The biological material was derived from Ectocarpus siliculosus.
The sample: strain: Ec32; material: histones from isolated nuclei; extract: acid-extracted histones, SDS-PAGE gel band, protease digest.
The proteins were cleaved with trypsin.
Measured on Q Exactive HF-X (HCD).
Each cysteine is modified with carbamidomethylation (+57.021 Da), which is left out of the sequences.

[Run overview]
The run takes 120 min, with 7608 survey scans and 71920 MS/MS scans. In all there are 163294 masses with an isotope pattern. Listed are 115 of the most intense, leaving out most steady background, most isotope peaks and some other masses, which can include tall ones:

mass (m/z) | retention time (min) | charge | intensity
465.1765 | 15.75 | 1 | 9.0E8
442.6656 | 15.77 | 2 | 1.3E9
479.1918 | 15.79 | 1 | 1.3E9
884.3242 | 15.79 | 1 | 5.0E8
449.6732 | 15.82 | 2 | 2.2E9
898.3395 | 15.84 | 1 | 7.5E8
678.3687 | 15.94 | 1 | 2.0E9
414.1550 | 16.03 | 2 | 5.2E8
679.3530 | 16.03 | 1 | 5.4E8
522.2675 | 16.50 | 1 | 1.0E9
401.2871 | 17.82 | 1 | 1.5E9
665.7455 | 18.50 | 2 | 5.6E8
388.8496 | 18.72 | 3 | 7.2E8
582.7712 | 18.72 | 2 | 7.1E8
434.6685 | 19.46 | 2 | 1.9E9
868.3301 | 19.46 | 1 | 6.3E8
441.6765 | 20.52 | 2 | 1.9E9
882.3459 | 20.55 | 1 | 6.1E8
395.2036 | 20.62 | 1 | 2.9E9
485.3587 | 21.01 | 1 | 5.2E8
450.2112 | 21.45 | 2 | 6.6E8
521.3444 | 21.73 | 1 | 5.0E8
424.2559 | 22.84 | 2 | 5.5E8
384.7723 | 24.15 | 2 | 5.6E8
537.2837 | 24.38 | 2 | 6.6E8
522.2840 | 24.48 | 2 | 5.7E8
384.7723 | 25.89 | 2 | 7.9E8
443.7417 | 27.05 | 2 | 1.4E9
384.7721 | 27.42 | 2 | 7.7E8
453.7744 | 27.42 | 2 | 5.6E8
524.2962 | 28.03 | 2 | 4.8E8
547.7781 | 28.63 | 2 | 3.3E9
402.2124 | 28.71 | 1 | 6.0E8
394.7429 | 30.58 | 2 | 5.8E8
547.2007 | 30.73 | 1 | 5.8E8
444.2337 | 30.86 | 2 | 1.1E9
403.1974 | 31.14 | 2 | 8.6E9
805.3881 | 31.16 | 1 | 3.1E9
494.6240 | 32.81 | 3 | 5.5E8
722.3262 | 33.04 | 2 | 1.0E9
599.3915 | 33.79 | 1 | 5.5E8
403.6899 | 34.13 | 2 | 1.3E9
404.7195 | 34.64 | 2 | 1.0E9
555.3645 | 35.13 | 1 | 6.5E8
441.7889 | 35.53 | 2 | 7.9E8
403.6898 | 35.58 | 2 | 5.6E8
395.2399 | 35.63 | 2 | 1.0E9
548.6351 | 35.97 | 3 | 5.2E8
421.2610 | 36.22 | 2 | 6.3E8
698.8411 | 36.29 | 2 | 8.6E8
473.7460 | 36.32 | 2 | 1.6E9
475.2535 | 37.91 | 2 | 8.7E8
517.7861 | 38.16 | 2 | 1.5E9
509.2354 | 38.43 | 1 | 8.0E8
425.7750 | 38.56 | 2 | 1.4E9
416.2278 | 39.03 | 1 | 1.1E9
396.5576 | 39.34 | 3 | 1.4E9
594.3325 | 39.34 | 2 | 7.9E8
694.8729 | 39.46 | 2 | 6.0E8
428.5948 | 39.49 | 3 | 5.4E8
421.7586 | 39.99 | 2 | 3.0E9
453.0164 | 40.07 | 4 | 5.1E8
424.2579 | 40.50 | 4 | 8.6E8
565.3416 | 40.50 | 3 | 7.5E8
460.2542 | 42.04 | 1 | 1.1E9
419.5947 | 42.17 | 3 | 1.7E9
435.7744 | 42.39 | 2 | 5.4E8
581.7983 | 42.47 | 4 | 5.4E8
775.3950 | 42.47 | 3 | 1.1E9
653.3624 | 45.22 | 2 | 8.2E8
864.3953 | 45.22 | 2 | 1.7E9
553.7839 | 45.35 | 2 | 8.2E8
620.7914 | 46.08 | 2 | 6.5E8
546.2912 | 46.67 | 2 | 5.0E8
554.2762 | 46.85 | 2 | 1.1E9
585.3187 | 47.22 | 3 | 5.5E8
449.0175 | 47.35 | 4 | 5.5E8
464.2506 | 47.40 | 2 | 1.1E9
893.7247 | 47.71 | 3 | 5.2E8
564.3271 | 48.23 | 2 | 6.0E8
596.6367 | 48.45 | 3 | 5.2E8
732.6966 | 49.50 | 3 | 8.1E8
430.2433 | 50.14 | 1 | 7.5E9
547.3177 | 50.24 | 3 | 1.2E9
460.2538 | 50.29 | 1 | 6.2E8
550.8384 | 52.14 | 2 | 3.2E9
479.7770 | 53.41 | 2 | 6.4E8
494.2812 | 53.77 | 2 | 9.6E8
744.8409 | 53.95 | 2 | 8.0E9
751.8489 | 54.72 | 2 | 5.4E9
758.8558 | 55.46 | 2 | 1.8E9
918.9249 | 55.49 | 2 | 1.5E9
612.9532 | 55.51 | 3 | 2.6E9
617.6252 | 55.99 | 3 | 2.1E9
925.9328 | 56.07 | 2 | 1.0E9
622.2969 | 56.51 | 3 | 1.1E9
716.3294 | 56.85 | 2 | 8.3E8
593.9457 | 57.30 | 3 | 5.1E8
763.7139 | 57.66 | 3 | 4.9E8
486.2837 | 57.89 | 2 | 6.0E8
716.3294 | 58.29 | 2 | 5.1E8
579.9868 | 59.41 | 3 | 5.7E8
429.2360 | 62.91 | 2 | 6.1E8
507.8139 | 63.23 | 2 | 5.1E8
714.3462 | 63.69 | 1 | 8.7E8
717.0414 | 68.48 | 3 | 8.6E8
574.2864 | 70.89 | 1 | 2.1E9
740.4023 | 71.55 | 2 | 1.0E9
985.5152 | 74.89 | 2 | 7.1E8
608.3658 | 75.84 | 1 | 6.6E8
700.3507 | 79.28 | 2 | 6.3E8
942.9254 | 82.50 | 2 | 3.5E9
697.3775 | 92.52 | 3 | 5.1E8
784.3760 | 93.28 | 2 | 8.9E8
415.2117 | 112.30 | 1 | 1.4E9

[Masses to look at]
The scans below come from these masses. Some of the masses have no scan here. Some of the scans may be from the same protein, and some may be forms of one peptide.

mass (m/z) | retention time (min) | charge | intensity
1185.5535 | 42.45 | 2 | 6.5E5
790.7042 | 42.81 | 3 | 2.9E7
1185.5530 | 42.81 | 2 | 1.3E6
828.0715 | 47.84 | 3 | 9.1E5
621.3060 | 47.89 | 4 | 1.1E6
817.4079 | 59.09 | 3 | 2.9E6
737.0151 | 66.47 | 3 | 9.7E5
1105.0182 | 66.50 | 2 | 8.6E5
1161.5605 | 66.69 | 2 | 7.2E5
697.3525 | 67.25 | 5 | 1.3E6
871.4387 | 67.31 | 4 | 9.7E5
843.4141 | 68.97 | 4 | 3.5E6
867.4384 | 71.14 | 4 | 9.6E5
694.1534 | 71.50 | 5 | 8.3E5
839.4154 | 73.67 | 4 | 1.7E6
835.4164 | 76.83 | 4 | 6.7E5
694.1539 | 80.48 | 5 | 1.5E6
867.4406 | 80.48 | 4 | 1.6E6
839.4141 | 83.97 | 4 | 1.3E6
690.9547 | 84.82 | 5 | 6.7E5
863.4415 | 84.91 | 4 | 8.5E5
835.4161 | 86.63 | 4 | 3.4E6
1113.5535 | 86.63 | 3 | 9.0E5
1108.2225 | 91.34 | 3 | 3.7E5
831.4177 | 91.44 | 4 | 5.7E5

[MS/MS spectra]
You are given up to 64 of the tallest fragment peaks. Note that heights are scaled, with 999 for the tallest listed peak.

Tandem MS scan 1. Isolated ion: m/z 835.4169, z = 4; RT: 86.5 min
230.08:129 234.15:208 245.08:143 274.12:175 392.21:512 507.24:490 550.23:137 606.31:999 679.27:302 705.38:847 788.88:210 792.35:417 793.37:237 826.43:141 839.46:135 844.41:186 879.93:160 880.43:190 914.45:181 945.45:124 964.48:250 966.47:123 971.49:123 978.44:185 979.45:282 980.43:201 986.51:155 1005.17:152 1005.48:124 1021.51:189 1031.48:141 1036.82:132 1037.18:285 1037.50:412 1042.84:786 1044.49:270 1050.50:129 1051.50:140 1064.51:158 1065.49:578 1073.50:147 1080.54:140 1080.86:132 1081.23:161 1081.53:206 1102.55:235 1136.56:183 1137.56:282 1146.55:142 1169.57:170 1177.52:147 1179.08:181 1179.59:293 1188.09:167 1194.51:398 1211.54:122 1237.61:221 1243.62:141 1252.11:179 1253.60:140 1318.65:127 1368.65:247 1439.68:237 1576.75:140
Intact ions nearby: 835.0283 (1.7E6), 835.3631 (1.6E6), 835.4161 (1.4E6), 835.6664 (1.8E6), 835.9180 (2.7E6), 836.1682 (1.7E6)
Assignment: VINDNFGIKEALM[Oxidation]TTVHAMTATQMVVDGTSK [0.99]
Source protein: Glyceraldehyde-3-phosphate dehydrogenase (GAP, D7FSU9)
Peaks accounted for:
internal ND 230.08
y2 234.15
y4 392.21
y5 507.24
y6 606.31
y7 705.38
y15++ 788.88
y17-H2O++ 879.93
y17-NH3++ 880.43
y9 964.48
y27+++ 966.47
y29+++ 1042.84
b19++ 1051.50
y30+++ 1080.54
y11 1136.56
b21++ 1137.56
y22++ 1169.57
b22-H2O++ 1179.08
b22-NH3++ 1179.59
b22++ 1188.09
y12 1237.61
b23-NH3++ 1243.62
b23++ 1252.11
y25++ 1318.65
y13 1368.65
y14 1439.68
y15 1576.75

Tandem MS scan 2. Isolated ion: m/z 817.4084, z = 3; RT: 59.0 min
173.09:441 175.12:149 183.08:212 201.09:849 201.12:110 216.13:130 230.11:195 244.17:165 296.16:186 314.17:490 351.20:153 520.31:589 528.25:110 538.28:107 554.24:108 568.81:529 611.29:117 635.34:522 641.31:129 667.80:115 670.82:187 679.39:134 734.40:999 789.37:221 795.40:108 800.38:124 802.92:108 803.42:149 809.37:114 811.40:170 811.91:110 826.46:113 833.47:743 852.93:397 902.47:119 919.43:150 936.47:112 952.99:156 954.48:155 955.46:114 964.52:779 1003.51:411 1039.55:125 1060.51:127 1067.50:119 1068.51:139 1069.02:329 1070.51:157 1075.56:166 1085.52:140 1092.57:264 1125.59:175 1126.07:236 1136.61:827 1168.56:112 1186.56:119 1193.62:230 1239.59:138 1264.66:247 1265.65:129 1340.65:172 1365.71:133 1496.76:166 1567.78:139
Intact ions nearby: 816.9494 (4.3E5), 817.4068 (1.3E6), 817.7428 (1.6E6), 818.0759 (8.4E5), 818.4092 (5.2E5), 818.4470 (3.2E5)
Assignment: EALMTTVHAMTATQMVVDGTSKK [0.99]
Source protein: Glyceraldehyde-3-phosphate dehydrogenase (GAP, D7FSU9)
Peaks accounted for:
a2 173.09
b2-H2O 183.08
b2 201.09
internal SK 216.13
internal TQ 230.11
b3-H2O 296.16
b3 314.17
y5 520.31
b5-H2O 528.25
y10-NH3++ 538.28
y6 635.34
b13-H2O++ 670.82
y7 734.40
b15-H2O++ 800.38
b15++ 809.37
parent-H2O+++ 811.40
y8 833.47
y16++ 852.93
y17++ 902.47
b9-H2O 936.47
y18++ 952.99
b9 954.48
y9 964.52
y19++ 1003.51
y20-NH3++ 1060.51
b10-H2O 1067.50
b10-H2O iso1 1068.51
y20++ 1069.02
y10-NH3 1075.56
b10 1085.52
y10 1092.57
y21++ 1125.59
b11-H2O 1168.56
b11 1186.56
y11 1193.62
b12-H2O 1239.59
y12 1264.66
b13-H2O 1340.65
y13 1365.71
y14 1496.76
y15 1567.78

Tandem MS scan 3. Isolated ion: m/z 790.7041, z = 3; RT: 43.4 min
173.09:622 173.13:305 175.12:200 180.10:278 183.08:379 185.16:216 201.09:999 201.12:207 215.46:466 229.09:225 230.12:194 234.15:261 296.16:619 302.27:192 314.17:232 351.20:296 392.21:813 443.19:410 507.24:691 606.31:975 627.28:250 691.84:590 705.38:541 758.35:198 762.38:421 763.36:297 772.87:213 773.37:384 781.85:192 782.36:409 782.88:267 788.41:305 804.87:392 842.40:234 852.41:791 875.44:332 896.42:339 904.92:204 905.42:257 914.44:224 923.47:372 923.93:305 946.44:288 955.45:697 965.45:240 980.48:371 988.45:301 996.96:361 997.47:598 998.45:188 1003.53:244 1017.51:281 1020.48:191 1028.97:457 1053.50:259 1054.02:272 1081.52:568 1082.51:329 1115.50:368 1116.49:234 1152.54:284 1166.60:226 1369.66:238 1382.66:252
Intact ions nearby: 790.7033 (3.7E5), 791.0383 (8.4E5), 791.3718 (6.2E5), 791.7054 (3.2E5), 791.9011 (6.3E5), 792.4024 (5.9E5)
Compared with scan 1, the neutral mass is about 968.55 Da lighter. The peaks in common include that scan's y2, y4, y5, y6 and y7.
Assignment: EALMTTVHAM[Dioxidation]TATQM[Oxidation]VVDGTSK [0.65]; EALM[Dioxidation]TTVHAMTATQM[Oxidation]VVDGTSK [0.15]; another sequence or form [0.20]
Source protein: Glyceraldehyde-3-phosphate dehydrogenase (GAP, D7FSU9), if the peptide is right
Peaks accounted for (first sequence):
a2 173.09
b2-H2O 183.08
b2 201.09
y2 234.15
b3-H2O 296.16
b3 314.17
y4 392.21
y5 507.24
y6 606.31
y7 705.38
y8 852.41
b17-NH3++ 923.93
y9 980.48
y19++ 1028.97
y10 1081.52
y11 1152.54

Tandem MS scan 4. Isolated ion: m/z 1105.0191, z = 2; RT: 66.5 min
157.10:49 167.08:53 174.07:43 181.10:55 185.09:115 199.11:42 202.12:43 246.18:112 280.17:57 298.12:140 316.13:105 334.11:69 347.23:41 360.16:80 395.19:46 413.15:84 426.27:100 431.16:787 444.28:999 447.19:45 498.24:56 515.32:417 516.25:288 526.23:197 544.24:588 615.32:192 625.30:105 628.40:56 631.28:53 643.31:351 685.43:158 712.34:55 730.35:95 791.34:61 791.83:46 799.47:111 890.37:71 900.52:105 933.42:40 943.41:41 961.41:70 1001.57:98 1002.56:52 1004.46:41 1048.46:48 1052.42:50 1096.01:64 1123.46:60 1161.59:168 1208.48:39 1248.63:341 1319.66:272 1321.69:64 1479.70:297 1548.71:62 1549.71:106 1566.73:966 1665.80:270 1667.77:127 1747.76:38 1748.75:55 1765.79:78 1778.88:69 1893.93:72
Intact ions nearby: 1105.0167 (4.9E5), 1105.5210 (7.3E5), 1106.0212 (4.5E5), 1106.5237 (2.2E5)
Assignment: PSMDLVSCASCTTNGLAPTVK [0.99]
Source protein: Glyceraldehyde-3-phosphate dehydrogenase (GAP, D7FSU9)
Peaks accounted for:
a2 157.10
b2-H2O 167.08
internal PT-H2O 181.10
b2 185.09
internal PT 199.11
y2 246.18
b3-H2O 298.12
b3 316.13
internal SMD 334.11
y3 347.23
internal MDL 360.16
b4-H2O 413.15
y4-H2O 426.27
b4 431.16
y4 444.28
internal SMDL 447.19
y5 515.32
a5 516.25
b5-H2O 526.23
b5 544.24
a6 615.32
b6-H2O 625.30
y6 628.40
b6 643.31
y7 685.43
b7-H2O 712.34
b7 730.35
y8 799.47
b8 890.37
y9 900.52
a9 933.42
b9-H2O 943.41
b9 961.41
y10 1001.57
y19-NH3++ 1004.46
parent-H2O++ 1096.01
y11 1161.59
b11 1208.48
y12 1248.63
y13 1319.66
y14 1479.70
y15-H2O 1548.71
y15-NH3 1549.71
y15 1566.73
y16 1665.80
b17-H2O 1747.76
b17-NH3 1748.75
y17 1778.88

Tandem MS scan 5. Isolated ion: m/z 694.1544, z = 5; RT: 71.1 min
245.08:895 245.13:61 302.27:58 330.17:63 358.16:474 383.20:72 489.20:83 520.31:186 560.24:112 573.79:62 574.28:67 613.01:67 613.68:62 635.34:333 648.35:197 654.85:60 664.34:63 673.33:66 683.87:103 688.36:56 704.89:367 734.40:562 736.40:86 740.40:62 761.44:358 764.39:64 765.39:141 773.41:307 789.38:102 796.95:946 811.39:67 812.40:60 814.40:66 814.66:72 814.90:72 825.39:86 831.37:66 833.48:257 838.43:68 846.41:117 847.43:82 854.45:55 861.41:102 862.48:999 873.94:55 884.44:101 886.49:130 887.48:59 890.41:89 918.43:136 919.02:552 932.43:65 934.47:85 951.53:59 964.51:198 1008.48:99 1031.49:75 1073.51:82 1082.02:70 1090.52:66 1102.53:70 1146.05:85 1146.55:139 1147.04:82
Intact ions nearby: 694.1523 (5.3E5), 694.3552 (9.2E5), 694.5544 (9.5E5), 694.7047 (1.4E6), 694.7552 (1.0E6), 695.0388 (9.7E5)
Assignment: VINDNFGIKEALMTTVHAM[Oxidation]TATQMVVDGTSKK [0.30]; VINDNFGIKEALM[Oxidation]TTVHAMTATQMVVDGTSKK [0.30]; another sequence or form [0.40]
Source protein: Glyceraldehyde-3-phosphate dehydrogenase (GAP, D7FSU9), if the peptide is right
Peaks accounted for (first sequence):
y5 520.31
y16+++ 574.28
y6 635.34
y7 734.40
b14-NH3++ 765.39
y8 833.48
y9 964.51

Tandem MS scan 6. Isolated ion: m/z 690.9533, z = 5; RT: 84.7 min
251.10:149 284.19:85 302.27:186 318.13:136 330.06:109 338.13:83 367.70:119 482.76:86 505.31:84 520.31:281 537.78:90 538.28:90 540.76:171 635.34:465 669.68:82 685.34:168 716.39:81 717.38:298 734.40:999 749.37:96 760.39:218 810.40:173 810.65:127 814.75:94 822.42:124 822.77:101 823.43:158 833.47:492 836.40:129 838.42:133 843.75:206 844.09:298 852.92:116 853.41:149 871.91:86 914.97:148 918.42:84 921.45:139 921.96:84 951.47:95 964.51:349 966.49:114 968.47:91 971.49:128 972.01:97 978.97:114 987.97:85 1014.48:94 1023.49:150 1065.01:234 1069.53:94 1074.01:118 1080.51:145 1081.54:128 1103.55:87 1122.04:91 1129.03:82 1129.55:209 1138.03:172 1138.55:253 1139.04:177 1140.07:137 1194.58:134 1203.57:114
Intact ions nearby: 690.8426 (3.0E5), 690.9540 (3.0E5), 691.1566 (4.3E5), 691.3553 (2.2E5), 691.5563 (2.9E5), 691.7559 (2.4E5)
Compared with scan 2, the neutral mass is about 1000.53 Da heavier. The peaks in common include scan 2's y5, y6, y7, y8, y9 and y16++.
Assignment: VINDNFGIKEALMTTVHAMTATQMVVDGTSKK [0.60]; another sequence or form [0.40]
Source protein: Glyceraldehyde-3-phosphate dehydrogenase (GAP, D7FSU9), if the peptide is right
Peaks accounted for:
y7++ 367.70
y9++ 482.76
y5 520.31
y10-H2O++ 537.78
y10-H2O++ iso1 538.28
y6 635.34
y7-H2O 716.39
y7-NH3 717.38
y7 734.40
y8 833.47
y16++ 852.92
y9 964.51

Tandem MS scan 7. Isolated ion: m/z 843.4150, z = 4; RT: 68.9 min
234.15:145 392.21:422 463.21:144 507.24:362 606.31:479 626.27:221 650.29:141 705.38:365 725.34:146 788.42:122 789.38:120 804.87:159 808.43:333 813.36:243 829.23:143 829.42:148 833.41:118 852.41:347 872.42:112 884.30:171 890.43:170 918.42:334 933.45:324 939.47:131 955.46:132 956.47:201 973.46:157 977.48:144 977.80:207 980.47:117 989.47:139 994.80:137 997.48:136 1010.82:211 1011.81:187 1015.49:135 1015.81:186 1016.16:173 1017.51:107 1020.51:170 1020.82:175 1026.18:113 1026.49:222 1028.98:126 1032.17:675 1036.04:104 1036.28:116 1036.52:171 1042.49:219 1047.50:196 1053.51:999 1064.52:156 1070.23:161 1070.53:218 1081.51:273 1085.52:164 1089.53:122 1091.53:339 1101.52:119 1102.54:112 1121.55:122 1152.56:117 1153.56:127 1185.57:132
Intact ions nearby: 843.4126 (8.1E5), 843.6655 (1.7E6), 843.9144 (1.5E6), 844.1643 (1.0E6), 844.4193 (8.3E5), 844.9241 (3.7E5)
Assignment: VINDNFGIKEALMTTVHAM[Dioxidation]TATQM[Oxidation]VVDGTSK [0.45]; VINDNFGIKEALM[Dioxidation]TTVHAMTATQM[Oxidation]VVDGTSK [0.40]; another sequence or form [0.15]
Source protein: Glyceraldehyde-3-phosphate dehydrogenase (GAP, D7FSU9)
Peaks accounted for (first sequence):
y2 234.15
y4 392.21
y5 507.24
y6 606.31
y7 705.38
y8-CH4SO 788.42
y23+++ 833.41
y8 852.41
b26+++ 955.46
y9 980.47
y28+++ 1015.49
y19++ 1028.98
y29+++ 1053.51
y10 1081.51
y20++ 1085.52
b20-NH3++ 1101.52
y11 1152.56
y22-CH4SO++ 1153.56
y22++ 1185.57

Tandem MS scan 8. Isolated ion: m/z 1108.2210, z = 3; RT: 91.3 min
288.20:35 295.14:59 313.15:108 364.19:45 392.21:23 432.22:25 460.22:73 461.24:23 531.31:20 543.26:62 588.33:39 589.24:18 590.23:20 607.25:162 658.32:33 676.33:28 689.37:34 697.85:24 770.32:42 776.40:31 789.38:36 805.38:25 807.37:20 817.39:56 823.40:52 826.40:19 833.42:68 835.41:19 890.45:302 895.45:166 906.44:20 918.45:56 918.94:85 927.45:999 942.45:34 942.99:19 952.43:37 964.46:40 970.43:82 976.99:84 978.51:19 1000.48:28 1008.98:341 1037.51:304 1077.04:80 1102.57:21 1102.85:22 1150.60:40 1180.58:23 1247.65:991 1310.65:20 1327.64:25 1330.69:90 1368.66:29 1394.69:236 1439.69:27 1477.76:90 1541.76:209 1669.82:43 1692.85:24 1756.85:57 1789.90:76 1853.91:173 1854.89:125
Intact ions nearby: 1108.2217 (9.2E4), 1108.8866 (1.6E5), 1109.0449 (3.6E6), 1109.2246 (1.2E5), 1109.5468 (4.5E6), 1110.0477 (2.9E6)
Against scan 1, the neutral mass is about 16.00 Da lighter. Shared peaks include scan 1's y4, y9, y13 and y14. Moved by the same mass, divided by the ion's charge: scan 1's y25++ to 1310.65.
Assignment: VINDNFGIKEALMTTVHAMTATQMVVDGTSK [0.60]; another sequence or form [0.40]
Source protein: Glyceraldehyde-3-phosphate dehydrogenase (GAP, D7FSU9), if the peptide is right
Peaks accounted for:
y6-NH3++ 295.14
y4 392.21
y9 964.46
y25++ 1310.65
y13 1368.66
y14 1439.69
Probable co-eluting peptide: SLYPSQFM[Oxidation]PIFGGSTGGWLR [z=2] - y2 288.20, b3 364.19, b4 461.24, y4 531.31, y5 588.33, b6 676.33, y6 689.37, y7 776.40, b7 823.40, y8 833.42, y9 890.45, b8 970.43, y10 1037.51, y11 1150.60, b10 1180.58, y12 1247.65, b11 1327.64, y13 1394.69, y14 1541.76, y15 1669.82, y16 1756.85, y17 1853.91

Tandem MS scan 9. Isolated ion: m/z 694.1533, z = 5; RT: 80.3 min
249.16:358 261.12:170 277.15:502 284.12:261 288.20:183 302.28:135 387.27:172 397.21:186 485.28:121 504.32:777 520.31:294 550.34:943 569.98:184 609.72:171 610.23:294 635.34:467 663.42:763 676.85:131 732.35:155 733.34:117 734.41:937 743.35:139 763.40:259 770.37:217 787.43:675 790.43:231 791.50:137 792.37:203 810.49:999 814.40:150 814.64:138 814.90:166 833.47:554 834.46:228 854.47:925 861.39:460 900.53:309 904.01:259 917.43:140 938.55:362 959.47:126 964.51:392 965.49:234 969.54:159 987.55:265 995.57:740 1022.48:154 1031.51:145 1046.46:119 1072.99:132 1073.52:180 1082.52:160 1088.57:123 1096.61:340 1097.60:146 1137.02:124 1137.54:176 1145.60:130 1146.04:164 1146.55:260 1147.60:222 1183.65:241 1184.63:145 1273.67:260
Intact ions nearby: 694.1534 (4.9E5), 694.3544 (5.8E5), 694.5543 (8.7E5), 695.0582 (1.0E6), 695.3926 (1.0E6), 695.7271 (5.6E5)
Assignment: VINDNFGIKEALM[Oxidation]TTVHAMTATQMVVDGTSKK [0.35]; VINDNFGIKEALMTTVHAM[Oxidation]TATQMVVDGTSKK [0.25]; another sequence or form [0.40]
Source protein: Glyceraldehyde-3-phosphate dehydrogenase (GAP, D7FSU9), if the peptide is right
Peaks accounted for (first sequence):
y5 520.31
y6 635.34
y7 734.41
y8 833.47
y9 964.51
Probable co-eluting peptide: KYLVPADLSTGQFIYVIR [z=3] - y2 288.20, y3 387.27, b4 504.32, y4 550.34, y5 663.42, b7 787.43, y6 810.49, y7 938.55, b9 987.55, y8 995.57, y9 1096.61, y10 1183.65

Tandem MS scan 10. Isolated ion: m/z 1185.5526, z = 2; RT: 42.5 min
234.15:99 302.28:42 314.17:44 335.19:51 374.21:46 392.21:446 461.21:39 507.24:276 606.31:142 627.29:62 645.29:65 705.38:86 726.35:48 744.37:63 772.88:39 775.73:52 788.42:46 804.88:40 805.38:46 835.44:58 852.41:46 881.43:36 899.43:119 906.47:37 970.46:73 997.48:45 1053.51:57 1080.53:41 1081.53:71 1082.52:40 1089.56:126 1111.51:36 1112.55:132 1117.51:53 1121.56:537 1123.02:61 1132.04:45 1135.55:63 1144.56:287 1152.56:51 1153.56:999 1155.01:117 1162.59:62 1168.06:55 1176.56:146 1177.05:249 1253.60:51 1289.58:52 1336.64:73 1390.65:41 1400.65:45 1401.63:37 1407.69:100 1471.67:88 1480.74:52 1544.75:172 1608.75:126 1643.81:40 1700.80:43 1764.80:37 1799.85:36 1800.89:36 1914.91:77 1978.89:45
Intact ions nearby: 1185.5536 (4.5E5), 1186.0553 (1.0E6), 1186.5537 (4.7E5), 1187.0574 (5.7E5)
Compared with scan 1, this peptide measures about 968.55 Da lighter. The peaks in common include scan 1's y2, y4, y5, y6 and y7.
Assignment: EALMTTVHAM[Dioxidation]TATQM[Oxidation]VVDGTSK [0.70]; EALM[Dioxidation]TTVHAMTATQM[Oxidation]VVDGTSK [0.20]
Source protein: Glyceraldehyde-3-phosphate dehydrogenase (GAP, D7FSU9)
Peaks accounted for (first sequence):
y2 234.15
b3 314.17
y3 335.19
y4-H2O 374.21
y4 392.21
internal M[Oxidation]VVD 461.21
y5 507.24
y6 606.31
b12++ 645.29
y7 705.38
y8-CH4SO 788.42
y8 852.41
y10 1081.53
b10 1117.51
y11-NH3 1135.55
y11 1152.56
parent-CH4SO++ 1153.56
parent-H2O++ 1176.56
parent-NH3++ 1177.05
y12 1253.60
b12 1289.58
b13 1390.65
b16-CH4SO 1700.80
b16 1764.80
b18-CH4SO 1914.91
b18 1978.89

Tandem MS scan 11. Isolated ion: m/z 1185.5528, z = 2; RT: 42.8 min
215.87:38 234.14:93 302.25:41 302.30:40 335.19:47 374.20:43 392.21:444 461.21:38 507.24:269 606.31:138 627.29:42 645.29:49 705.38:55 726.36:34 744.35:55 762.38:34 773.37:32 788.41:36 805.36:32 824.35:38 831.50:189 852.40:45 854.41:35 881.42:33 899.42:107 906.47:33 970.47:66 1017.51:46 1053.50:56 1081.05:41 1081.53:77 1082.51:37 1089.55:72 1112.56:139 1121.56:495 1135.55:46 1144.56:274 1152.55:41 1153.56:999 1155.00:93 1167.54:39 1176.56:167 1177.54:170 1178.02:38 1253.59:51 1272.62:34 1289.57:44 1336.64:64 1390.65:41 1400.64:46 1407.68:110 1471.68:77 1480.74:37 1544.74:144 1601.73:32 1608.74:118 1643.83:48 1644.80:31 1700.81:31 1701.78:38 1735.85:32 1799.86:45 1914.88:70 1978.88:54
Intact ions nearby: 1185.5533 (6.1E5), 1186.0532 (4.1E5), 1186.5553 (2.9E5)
Compared with scan 1, this peptide measures about 968.55 Da lighter. Shared peaks include that scan's y2, y4, y5, y6 and y7.
Assignment: EALM[Oxidation]TTVHAM[Dioxidation]TATQMVVDGTSK [0.60]; EALM[Oxidation]TTVHAMTATQM[Dioxidation]VVDGTSK [0.25]
Source protein: Glyceraldehyde-3-phosphate dehydrogenase (GAP, D7FSU9)
Peaks accounted for (first sequence):
y2 234.14
y3 335.19
y4-H2O 374.20
y4 392.21
b4 461.21
y5 507.24
y6 606.31
b6-H2O 645.29
y7 705.38
b7-H2O 744.35
b7 762.38
b15-H2O++ 824.35
y16++ 854.41
b8-H2O 881.42
b8 899.42
b9-CH4SO 906.47
b9 970.47
parent-CH4SO++ 1153.56
parent-H2O++ 1176.56
y13 1400.64
y14 1471.68
b15-CH4SO 1601.73
y15 1608.74
b16-CH4SO 1700.81
b18-CH4SO 1914.88
b18 1978.88

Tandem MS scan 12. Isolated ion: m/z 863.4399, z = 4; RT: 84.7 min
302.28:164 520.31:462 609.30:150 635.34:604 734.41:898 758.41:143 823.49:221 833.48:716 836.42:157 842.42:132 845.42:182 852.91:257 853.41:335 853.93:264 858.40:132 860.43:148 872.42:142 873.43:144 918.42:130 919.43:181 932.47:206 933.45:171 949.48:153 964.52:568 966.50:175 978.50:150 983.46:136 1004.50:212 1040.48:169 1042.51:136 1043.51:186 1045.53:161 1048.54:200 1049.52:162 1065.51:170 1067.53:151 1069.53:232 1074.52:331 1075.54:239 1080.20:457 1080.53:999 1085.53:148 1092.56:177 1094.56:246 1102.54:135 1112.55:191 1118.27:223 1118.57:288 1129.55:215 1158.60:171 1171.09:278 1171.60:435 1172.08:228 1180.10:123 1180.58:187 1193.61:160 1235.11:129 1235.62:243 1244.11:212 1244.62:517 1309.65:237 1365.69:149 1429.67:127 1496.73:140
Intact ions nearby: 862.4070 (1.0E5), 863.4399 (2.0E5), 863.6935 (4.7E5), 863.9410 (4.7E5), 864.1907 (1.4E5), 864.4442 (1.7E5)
Compared with scan 2, this peptide measures about 1000.53 Da heavier. Recurring here: scan 2's y7, y8, y9, y10, y11, y13, y14 and y16++. Shifted by that mass, divided by the ion's charge: scan 2's b15++ to 1309.65 (b24++ here).
Assignment: VINDNFGIKEALMTTVHAMTATQMVVDGTSKK [0.90]
Source protein: Glyceraldehyde-3-phosphate dehydrogenase (GAP, D7FSU9)
Peaks accounted for:
y5 520.31
y6 635.34
y7 734.41
y8 833.48
y16++ 852.91
y16++ iso1 853.41
b24+++ 873.43
y9 964.52
b19++ 1043.51
y10-NH3 1075.54
y30+++ 1080.20
y30+++ iso1 1080.53
b20-NH3++ 1085.53
y10 1092.56
b21++ 1129.55
b22-H2O++ 1171.09
b22-NH3++ 1171.60
b22++ 1180.10
y11 1193.61
b23-H2O++ 1235.11
b23-NH3++ 1235.62
b23++ 1244.11
b24++ 1309.65
y13 1365.69
y14 1496.73

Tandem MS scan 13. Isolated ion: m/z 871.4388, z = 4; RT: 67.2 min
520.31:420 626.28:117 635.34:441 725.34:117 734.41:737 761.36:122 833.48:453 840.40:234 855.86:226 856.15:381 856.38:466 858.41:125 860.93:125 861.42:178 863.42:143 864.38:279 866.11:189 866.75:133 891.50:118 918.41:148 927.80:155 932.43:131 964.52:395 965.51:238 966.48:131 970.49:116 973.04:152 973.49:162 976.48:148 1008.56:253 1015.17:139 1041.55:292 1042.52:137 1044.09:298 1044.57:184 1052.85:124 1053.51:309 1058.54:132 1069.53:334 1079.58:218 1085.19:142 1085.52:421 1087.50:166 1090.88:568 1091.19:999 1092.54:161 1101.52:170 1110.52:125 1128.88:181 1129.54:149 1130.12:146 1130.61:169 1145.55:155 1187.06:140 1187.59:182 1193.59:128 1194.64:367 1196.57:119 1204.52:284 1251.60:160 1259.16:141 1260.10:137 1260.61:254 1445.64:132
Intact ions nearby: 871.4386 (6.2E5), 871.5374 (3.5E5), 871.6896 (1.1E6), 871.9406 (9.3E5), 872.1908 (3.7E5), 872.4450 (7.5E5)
Against scan 12, the neutral mass is about 32.00 Da heavier. The peaks in common include scan 12's y5, y6, y7, y8 and y9. Shifted by that mass, divided by the ion's charge: that scan's b21++ to 1145.55, b23++ to 1260.10, y30+++ to 1090.88.
Assignment: VINDNFGIKEALM[Oxidation]TTVHAM[Oxidation]TATQMVVDGTSKK [0.90]
Source protein: Glyceraldehyde-3-phosphate dehydrogenase (GAP, D7FSU9)
Peaks accounted for:
y5 520.31
y6 635.34
y7 734.41
y21+++ 761.36
y8 833.48
b23+++ 840.40
y16++ 860.93
y9 964.52
y27+++ 976.48
y29+++ 1052.85
y30+++ 1090.88
b20-NH3++ 1101.52
b21++ 1145.55
b22-NH3++ 1187.59
b23-NH3++ 1251.60
b23++ 1260.10
b23++ iso1 1260.61

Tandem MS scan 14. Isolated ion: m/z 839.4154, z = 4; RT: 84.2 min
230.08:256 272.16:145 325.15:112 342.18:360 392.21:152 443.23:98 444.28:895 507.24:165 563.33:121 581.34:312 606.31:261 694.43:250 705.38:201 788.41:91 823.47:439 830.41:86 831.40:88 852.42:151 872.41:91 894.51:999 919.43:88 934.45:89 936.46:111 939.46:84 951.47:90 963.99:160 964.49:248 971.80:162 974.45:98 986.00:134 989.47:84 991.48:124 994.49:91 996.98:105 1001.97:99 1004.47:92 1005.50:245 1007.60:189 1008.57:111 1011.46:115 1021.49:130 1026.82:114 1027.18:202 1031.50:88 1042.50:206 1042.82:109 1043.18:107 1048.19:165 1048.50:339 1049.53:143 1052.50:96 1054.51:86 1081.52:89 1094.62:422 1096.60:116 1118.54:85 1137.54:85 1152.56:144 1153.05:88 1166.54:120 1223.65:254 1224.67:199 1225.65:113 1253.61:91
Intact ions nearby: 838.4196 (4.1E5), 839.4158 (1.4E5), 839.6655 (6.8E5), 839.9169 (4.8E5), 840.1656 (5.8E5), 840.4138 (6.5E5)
Relative to scan 1, the neutral mass is about 15.99 Da heavier. The peaks in common include that scan's y4, y5, y6 and y7. Shifted by that mass, divided by the ion's charge: that scan's y11 to 1152.56, y12 to 1253.61, y27+++ to 971.80.
Assignment: VINDNFGIKEALM[Oxidation]TTVHAMTATQM[Oxidation]VVDGTSK [0.70]; VINDNFGIKEALMTTVHAM[Oxidation]TATQM[Oxidation]VVDGTSK [0.20]
Source protein: Glyceraldehyde-3-phosphate dehydrogenase (GAP, D7FSU9)
Peaks accounted for (first sequence):
y4 392.21
y5 507.24
y6 606.31
y7 705.38
y8 852.42
y27+++ 971.80
b18++ 986.00
y10 1081.52
y11 1152.56
y12 1253.61

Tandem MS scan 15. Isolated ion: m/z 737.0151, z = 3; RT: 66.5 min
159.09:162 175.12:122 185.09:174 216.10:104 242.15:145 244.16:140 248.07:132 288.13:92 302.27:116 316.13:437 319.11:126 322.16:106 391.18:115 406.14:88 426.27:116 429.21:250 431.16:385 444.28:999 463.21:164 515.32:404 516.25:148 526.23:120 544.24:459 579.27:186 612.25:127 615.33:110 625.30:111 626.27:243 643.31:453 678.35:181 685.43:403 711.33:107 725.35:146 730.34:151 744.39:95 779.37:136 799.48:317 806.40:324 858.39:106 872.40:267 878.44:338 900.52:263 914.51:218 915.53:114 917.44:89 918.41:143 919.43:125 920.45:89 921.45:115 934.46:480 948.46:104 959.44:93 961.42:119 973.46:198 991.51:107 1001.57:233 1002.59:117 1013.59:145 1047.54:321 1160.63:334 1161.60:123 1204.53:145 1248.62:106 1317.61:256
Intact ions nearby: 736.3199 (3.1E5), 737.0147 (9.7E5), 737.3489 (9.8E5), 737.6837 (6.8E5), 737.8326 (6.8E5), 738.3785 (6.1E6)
Same neutral mass as scan 4, at another charge and at about the same time. Recurring here: that scan's y4, y5, y7, y8, y9, y10, y11 and y12.
Assignment: PSMDLVSCASCTTNGLAPTVK [0.99]
Source protein: Glyceraldehyde-3-phosphate dehydrogenase (GAP, D7FSU9)
Peaks accounted for:
b2 185.09
internal TN 216.10
internal GLA 242.15
internal SC 248.07
a3 288.13
b3 316.13
internal SCA 319.11
internal SCAS 406.14
y4-H2O 426.27
b4 431.16
y4 444.28
y5 515.32
a5 516.25
b5-H2O 526.23
b5 544.24
b6-H2O 625.30
b6 643.31
y7 685.43
b7 730.34
y8 799.48
y9 900.52
b9 961.42
y10 1001.57
y11 1161.60
y12 1248.62

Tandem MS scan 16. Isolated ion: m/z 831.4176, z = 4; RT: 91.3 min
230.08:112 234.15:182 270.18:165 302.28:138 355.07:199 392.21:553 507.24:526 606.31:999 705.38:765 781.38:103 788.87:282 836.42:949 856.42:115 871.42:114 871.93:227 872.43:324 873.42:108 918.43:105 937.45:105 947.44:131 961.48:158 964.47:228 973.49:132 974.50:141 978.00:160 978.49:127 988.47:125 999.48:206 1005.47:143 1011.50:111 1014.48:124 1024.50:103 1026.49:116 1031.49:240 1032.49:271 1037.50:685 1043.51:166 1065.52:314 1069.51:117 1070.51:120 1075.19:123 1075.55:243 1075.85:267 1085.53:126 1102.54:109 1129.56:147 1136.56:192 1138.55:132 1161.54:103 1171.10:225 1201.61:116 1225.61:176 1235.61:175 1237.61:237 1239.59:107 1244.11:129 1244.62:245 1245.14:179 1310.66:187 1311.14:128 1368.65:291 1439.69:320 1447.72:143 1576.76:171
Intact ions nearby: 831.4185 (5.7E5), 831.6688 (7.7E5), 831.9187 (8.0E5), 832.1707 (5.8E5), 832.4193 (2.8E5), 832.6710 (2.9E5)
Compared with scan 1, this peptide measures about 16.00 Da lighter. Recurring here: that scan's y7, y9, y11, y12, y13, y14, y15 and y15++. Shifted by that mass, divided by the ion's charge: that scan's b19++ to 1043.51, b21++ to 1129.56, b23++ to 1244.11, y22++ to 1161.54, y25++ to 1310.66.
Assignment: VINDNFGIKEALMTTVHAMTATQMVVDGTSK [0.99]
Source protein: Glyceraldehyde-3-phosphate dehydrogenase (GAP, D7FSU9)
Peaks accounted for:
internal ND 230.08
y2 234.15
y4 392.21
y5 507.24
y6 606.31
y7 705.38
y15++ 788.87
y8 836.42
b8-NH3 856.42
b24+++ 873.42
y9-NH3 947.44
y9 964.47
b18++ 978.00
y28+++ 999.48
y29+++ 1037.50
b19++ 1043.51
y10 1065.52
y30+++ 1075.19
b20-NH3++ 1085.53
b21++ 1129.56
y11 1136.56
y22++ 1161.54
b22-H2O++ 1171.10
b11 1201.61
y23++ 1225.61
b23-NH3++ 1235.61
y12 1237.61
b23++ 1244.11
y25++ 1310.66
y13 1368.65
y14 1439.69
y15 1576.76

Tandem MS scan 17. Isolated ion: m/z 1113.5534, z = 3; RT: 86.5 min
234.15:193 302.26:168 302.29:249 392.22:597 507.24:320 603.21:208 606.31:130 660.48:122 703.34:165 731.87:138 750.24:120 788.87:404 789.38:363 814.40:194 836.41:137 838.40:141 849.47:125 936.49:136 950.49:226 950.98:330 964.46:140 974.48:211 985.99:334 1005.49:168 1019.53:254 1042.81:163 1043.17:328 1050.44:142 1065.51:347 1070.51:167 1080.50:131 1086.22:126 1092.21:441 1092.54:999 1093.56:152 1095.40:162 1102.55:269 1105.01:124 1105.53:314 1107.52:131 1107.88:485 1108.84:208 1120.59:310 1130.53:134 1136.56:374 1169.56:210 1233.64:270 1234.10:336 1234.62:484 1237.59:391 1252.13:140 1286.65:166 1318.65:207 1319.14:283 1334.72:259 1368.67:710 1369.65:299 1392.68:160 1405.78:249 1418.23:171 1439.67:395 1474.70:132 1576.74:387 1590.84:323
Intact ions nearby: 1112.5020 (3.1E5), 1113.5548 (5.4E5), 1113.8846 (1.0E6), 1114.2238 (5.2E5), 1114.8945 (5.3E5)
The same neutral mass as scan 1, in a different charge state and at about the same time. Recurring here: scan 1's y11, y12, y13, y14, y15, y15++, y22++ and y25++.
Assignment: VINDNFGIKEALM[Oxidation]TTVHAMTATQMVVDGTSK [0.99]
Source protein: Glyceraldehyde-3-phosphate dehydrogenase (GAP, D7FSU9)
Peaks accounted for:
y2 234.15
y4 392.22
y5 507.24
y6 606.31
b6 703.34
y15++ 788.87
y8 836.41
y16++ 838.40
b17++ 950.49
y9 964.46
b18++ 985.99
y10 1065.51
parent-CH4SO+++ 1092.21
parent-CH4SO+++ iso1 1092.54
parent-NH3+++ 1107.88
y11 1136.56
y22++ 1169.56
y12 1237.59
b23++ 1252.13
y25-CH4SO++ 1286.65
y25++ 1318.65
y13 1368.67
y14 1439.67
y15 1576.74

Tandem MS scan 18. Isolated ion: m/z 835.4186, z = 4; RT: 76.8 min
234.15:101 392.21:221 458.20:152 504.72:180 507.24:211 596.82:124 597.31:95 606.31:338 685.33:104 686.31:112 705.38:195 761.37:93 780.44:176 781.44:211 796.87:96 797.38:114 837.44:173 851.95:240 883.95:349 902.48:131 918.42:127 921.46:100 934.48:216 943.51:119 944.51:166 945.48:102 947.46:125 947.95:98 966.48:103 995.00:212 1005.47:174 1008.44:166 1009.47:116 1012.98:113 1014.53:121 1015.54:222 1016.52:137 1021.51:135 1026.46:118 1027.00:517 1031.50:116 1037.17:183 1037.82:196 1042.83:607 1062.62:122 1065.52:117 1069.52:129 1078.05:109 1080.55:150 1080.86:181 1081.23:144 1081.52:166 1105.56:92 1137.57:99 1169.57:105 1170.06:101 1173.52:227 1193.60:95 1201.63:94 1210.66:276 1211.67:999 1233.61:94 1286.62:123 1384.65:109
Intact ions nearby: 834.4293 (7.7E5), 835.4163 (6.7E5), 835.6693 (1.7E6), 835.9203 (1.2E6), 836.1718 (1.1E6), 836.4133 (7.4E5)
The same precursor as scan 1, but 10 min earlier. A modification may sit on another residue here, which would move the fragments between the two sites. Recurring here: scan 1's y4, y5, y6, y7, y22++, y27+++, y29+++ and y30+++.
Assignment: VINDNFGIKEALMTTVHAM[Oxidation]TATQMVVDGTSK [0.65]; VINDNFGIKEALMTTVHAMTATQM[Oxidation]VVDGTSK [0.30]
Source protein: Glyceraldehyde-3-phosphate dehydrogenase (GAP, D7FSU9)
Peaks accounted for (first sequence):
y2 234.15
y4 392.21
y5 507.24
y6 606.31
b6-H2O 685.33
b6-NH3 686.31
y7 705.38
y15++ 796.87
y15++ iso1 797.38
y18++ 947.46
y27+++ 966.48
y19++ 1012.98
y29+++ 1042.83
y10 1065.52
y20++ 1069.52
y30+++ 1080.55
b21++ 1137.57
y22++ 1169.57
b11 1201.63
y23++ 1233.61
y13 1384.65
Probable co-eluting peptide: NTNQPVAYPIFTFR [z=2] - b4 458.20, y6 780.44, y7 943.51, y10 1210.66

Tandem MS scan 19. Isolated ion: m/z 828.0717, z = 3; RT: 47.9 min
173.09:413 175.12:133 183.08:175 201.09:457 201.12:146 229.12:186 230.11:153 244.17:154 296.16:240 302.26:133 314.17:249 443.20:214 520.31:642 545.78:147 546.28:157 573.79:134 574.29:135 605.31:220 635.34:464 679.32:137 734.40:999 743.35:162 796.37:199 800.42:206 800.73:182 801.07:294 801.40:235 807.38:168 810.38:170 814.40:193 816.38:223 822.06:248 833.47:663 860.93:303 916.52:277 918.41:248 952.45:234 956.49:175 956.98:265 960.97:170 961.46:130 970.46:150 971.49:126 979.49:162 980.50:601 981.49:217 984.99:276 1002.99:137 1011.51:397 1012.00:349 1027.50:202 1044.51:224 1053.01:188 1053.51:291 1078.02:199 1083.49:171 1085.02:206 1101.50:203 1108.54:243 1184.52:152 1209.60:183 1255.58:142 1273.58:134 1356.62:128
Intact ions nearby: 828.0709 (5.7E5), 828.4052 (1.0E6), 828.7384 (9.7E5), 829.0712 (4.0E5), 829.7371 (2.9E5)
Compared with scan 2, this peptide measures about 31.99 Da heavier. Recurring here: scan 2's b2, b3, y5, y6, y7 and y8. Moved by the same mass, divided by the ion's charge: scan 2's y20++ to 1085.02.
Assignment: EALM[Oxidation]TTVHAMTATQM[Oxidation]VVDGTSKK [0.99]
Source protein: Glyceraldehyde-3-phosphate dehydrogenase (GAP, D7FSU9)
Peaks accounted for:
a2 173.09
b2-H2O 183.08
b2 201.09
internal TV 201.12
internal TQ 230.11
b3-H2O 296.16
b3 314.17
b4-H2O 443.20
y5 520.31
y10-H2O++ 545.78
y10-NH3++ 546.28
y11++ 605.31
y6 635.34
y7 734.40
b14-NH3++ 743.35
parent-H2O+++ 822.06
y8 833.47
y16++ 860.93
b9-H2O 952.45
y18++ 960.97
b9 970.46
y9 980.50
y19-NH3++ 1002.99
y19++ 1011.51
b10-H2O 1083.49
y20++ 1085.02
b10 1101.50
b11-H2O 1184.52
y11 1209.60
b12-H2O 1255.58
b12 1273.58
b13-H2O 1356.62

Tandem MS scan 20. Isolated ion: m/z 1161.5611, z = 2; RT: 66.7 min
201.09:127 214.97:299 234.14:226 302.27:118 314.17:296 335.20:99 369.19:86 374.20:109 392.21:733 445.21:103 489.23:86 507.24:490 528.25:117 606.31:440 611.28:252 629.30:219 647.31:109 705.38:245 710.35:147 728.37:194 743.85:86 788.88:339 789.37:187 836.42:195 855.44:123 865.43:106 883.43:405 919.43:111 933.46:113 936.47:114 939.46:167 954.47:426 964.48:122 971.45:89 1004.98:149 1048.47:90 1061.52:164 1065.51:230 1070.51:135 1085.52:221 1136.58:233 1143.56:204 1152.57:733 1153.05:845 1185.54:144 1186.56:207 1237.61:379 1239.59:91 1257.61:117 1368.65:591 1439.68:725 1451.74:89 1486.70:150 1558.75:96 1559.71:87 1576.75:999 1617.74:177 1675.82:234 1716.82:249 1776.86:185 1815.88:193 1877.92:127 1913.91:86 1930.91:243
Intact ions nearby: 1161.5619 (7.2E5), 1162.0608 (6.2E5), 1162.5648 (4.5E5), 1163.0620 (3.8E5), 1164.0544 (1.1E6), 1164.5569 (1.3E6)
Compared with scan 2, this peptide measures about 128.10 Da lighter. The peaks in common include that scan's b2, b3, b9, b10 and b11. Moved by the same mass: scan 2's y5 to 392.21 (y4 here), y6 to 507.24 (y5 here), y7 to 606.31 (y6 here), y8 to 705.38 (y7 here), y9 to 836.42 (y8 here).
Assignment: EALMTTVHAMTATQMVVDGTSK [0.98]
Source protein: Glyceraldehyde-3-phosphate dehydrogenase (GAP, D7FSU9)
Peaks accounted for:
b2 201.09
y2 234.14
b3 314.17
y3 335.20
y4-H2O 374.20
y4 392.21
b4 445.21
y5-H2O 489.23
y5 507.24
b5-H2O 528.25
y6 606.31
b12++ 629.30
b6 647.31
y7 705.38
b7-H2O 728.37
b14++ 743.85
y15++ 788.88
y8 836.42
a8 855.44
b8-H2O 865.43
b8 883.43
b9-H2O 936.47
y18++ 939.46
b9 954.47
y9 964.48
y19++ 1004.98
y20++ 1061.52
y10 1065.51
b10 1085.52
y11 1136.58
parent-H2O++ 1152.57
parent-NH3++ 1153.05
b11 1186.56
y12 1237.61
b12-H2O 1239.59
b12 1257.61
y13 1368.65
y14 1439.68
b14 1486.70
y15-H2O 1558.75
y15-NH3 1559.71
y15 1576.75
b15 1617.74
y16 1675.82
b16 1716.82
y17 1776.86
b17 1815.88
y18 1877.92
b18-NH3 1913.91
b18 1930.91

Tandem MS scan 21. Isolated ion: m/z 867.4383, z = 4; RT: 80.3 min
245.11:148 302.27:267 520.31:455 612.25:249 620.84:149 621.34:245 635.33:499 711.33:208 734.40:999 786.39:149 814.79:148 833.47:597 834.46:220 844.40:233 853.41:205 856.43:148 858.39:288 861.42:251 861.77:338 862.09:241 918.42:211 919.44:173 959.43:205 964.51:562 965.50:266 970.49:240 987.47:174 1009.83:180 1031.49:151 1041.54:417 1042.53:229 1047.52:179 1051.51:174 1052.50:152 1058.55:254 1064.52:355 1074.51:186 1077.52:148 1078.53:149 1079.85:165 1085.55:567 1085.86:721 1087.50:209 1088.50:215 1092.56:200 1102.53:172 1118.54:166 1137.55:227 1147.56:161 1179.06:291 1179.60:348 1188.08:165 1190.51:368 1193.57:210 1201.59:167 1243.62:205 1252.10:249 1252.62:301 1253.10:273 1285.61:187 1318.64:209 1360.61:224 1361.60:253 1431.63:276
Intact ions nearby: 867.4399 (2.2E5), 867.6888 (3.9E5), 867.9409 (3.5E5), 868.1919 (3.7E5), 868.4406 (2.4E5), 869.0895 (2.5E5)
Assignment: VINDNFGIKEALMTTVHAM[Oxidation]TATQMVVDGTSKK [0.45]; VINDNFGIKEALM[Oxidation]TTVHAMTATQMVVDGTSKK [0.40]
Source protein: Glyceraldehyde-3-phosphate dehydrogenase (GAP, D7FSU9)
Peaks accounted for (first sequence):
y5 520.31
y6 635.33
y7 734.40
y8 833.47
b8-NH3 856.43
y9 964.51
b19-H2O++ 1042.53
y29+++ 1047.52
b19++ 1051.51
y30+++ 1085.55
y10 1092.56
b21++ 1137.55
b22-H2O++ 1179.06
b22++ 1188.08
b23-NH3++ 1243.62
b23++ 1252.10

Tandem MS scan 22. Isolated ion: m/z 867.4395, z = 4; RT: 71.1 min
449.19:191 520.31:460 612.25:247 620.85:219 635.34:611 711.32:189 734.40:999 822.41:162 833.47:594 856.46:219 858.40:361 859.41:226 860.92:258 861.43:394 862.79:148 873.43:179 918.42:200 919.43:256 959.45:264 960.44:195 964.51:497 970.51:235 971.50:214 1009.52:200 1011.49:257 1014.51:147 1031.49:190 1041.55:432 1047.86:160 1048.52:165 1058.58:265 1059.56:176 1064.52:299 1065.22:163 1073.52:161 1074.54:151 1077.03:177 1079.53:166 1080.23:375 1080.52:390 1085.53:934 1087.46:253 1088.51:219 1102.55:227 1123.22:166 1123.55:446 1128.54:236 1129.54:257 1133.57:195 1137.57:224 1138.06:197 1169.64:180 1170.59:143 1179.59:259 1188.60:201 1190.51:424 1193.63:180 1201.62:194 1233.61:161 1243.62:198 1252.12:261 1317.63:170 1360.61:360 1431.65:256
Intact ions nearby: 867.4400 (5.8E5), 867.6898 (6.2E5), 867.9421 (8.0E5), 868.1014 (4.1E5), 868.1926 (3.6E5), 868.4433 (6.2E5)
Compared with scan 13, the neutral mass is about 16.00 Da lighter. The peaks in common include that scan's y5, y6, y7, y8, y9 and y16++. Shifted by that mass, divided by the ion's charge: that scan's b21++ to 1137.57, b23++ to 1252.12, y30+++ to 1085.53.
Assignment: VINDNFGIKEALMTTVHAM[Oxidation]TATQMVVDGTSKK [0.85]; another sequence or form [0.15]
Source protein: Glyceraldehyde-3-phosphate dehydrogenase (GAP, D7FSU9)
Peaks accounted for:
y5 520.31
y6 635.34
y7 734.40
y8 833.47
y16++ 860.92
y16++ iso1 861.43
b8 873.43
y9 964.51
y19++ 1011.49
y20++ 1077.03
y30+++ 1085.53
y31+++ 1123.22
y31+++ iso1 1123.55
y21++ 1133.57
b21++ 1137.57
b22-NH3++ 1179.59
y11 1193.63
b11 1201.62
y23++ 1233.61
b23-NH3++ 1243.62
b23++ 1252.12
b24++ 1317.63

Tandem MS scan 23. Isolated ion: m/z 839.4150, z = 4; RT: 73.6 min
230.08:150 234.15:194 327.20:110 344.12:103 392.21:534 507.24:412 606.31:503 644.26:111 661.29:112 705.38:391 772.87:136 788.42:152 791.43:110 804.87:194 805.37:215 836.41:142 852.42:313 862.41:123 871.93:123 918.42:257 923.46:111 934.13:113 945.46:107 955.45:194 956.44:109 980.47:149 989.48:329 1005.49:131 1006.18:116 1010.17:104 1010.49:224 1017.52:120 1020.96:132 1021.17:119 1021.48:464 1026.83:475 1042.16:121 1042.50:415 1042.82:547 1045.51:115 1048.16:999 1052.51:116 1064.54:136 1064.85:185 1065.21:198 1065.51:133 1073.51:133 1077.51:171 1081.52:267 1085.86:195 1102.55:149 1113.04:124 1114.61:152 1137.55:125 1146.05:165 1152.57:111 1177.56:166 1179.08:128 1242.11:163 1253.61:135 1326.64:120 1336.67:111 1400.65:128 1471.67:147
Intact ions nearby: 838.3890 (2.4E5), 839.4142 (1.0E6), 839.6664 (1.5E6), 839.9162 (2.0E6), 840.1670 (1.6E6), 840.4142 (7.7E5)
Relative to scan 1, the neutral mass is about 15.99 Da heavier. Recurring here: scan 1's b21++, y2, y4, y5, y6 and y7. Shifted by that mass, divided by the ion's charge: scan 1's y9 to 980.47, y11 to 1152.57, y12 to 1253.61, y22++ to 1177.56, y29+++ to 1048.16.
Assignment: VINDNFGIKEALMTTVHAM[Oxidation]TATQM[Oxidation]VVDGTSK [0.99]
Source protein: Glyceraldehyde-3-phosphate dehydrogenase (GAP, D7FSU9)
Peaks accounted for:
internal ND 230.08
y2 234.15
b3 327.20
internal NDN 344.12
y4 392.21
y5 507.24
y6 606.31
y7 705.38
y15-CH4SO++ 772.87
y8-CH4SO 788.42
y15++ 804.87
y15++ iso1 805.37
y8 852.42
y18-CH4SO++ 923.46
y18++ 955.45
y9 980.47
y10-CH4SO 1017.52
y19++ 1020.96
b19-H2O++ 1042.50
y20-CH4SO++ 1045.51
y29+++ 1048.16
y20++ 1077.51
y10 1081.52
y30+++ 1085.86
y21++ 1113.04
b21++ 1137.55
y11 1152.57
y22++ 1177.56
b22-H2O++ 1179.08
y12 1253.61
y13 1400.65
y14 1471.67

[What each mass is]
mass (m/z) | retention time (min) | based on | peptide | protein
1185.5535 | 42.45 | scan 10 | EALMTTVHAM[Dioxidation]TATQM[Oxidation]VVDGTSK (site uncertain) | GAP
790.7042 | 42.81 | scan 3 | EALMTTVHAM[Dioxidation]TATQM[Oxidation]VVDGTSK (uncertain) | GAP, if the peptide is right
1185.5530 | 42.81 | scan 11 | EALM[Oxidation]TTVHAM[Dioxidation]TATQMVVDGTSK (site uncertain) | GAP
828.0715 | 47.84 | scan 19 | EALM[Oxidation]TTVHAMTATQM[Oxidation]VVDGTSKK | GAP
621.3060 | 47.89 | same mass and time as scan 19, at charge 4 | EALM[Oxidation]TTVHAMTATQM[Oxidation]VVDGTSKK | GAP
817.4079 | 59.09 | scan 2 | EALMTTVHAMTATQMVVDGTSKK | GAP
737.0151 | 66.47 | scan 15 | PSMDLVSCASCTTNGLAPTVK | GAP
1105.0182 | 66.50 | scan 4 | PSMDLVSCASCTTNGLAPTVK | GAP
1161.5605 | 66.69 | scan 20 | EALMTTVHAMTATQMVVDGTSK | GAP
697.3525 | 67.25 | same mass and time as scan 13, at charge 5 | VINDNFGIKEALM[Oxidation]TTVHAM[Oxidation]TATQMVVDGTSKK | GAP
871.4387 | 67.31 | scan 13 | VINDNFGIKEALM[Oxidation]TTVHAM[Oxidation]TATQMVVDGTSKK | GAP
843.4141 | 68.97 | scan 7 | VINDNFGIKEALMTTVHAM[Dioxidation]TATQM[Oxidation]VVDGTSK (site uncertain) | GAP
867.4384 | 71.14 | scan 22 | VINDNFGIKEALMTTVHAM[Oxidation]TATQMVVDGTSKK | GAP
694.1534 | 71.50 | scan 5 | VINDNFGIKEALMTTVHAM[Oxidation]TATQMVVDGTSKK (only a guess) | GAP, if the peptide is right
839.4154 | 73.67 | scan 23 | VINDNFGIKEALMTTVHAM[Oxidation]TATQM[Oxidation]VVDGTSK | GAP
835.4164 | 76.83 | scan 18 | VINDNFGIKEALMTTVHAM[Oxidation]TATQMVVDGTSK (site uncertain) | GAP
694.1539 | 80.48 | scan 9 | VINDNFGIKEALM[Oxidation]TTVHAMTATQMVVDGTSKK (only a guess) | GAP, if the peptide is right
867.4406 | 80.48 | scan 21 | VINDNFGIKEALMTTVHAM[Oxidation]TATQMVVDGTSKK (site uncertain) | GAP
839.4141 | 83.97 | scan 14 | VINDNFGIKEALM[Oxidation]TTVHAMTATQM[Oxidation]VVDGTSK (site uncertain) | GAP
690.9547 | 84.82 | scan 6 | VINDNFGIKEALMTTVHAMTATQMVVDGTSKK (uncertain) | GAP, if the peptide is right
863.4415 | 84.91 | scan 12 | VINDNFGIKEALMTTVHAMTATQMVVDGTSKK | GAP
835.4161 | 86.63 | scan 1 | VINDNFGIKEALM[Oxidation]TTVHAMTATQMVVDGTSK | GAP
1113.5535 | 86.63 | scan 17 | VINDNFGIKEALM[Oxidation]TTVHAMTATQMVVDGTSK | GAP
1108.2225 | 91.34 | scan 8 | VINDNFGIKEALMTTVHAMTATQMVVDGTSK (uncertain) | GAP, if the peptide is right
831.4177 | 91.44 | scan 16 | VINDNFGIKEALMTTVHAMTATQMVVDGTSK | GAP

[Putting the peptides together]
- Scans 1, 2, 4, 7, 10, 11, 12, 13, 14, 15, 16, 17, 18, 19, 20, 21, 22 and 23: 5 peptides of Glyceraldehyde-3-phosphate dehydrogenase (GAP, D7FSU9). These scans cover residues 184-236 of its 385 residues. Scans 3, 5, 6, 8 and 9 may belong here too.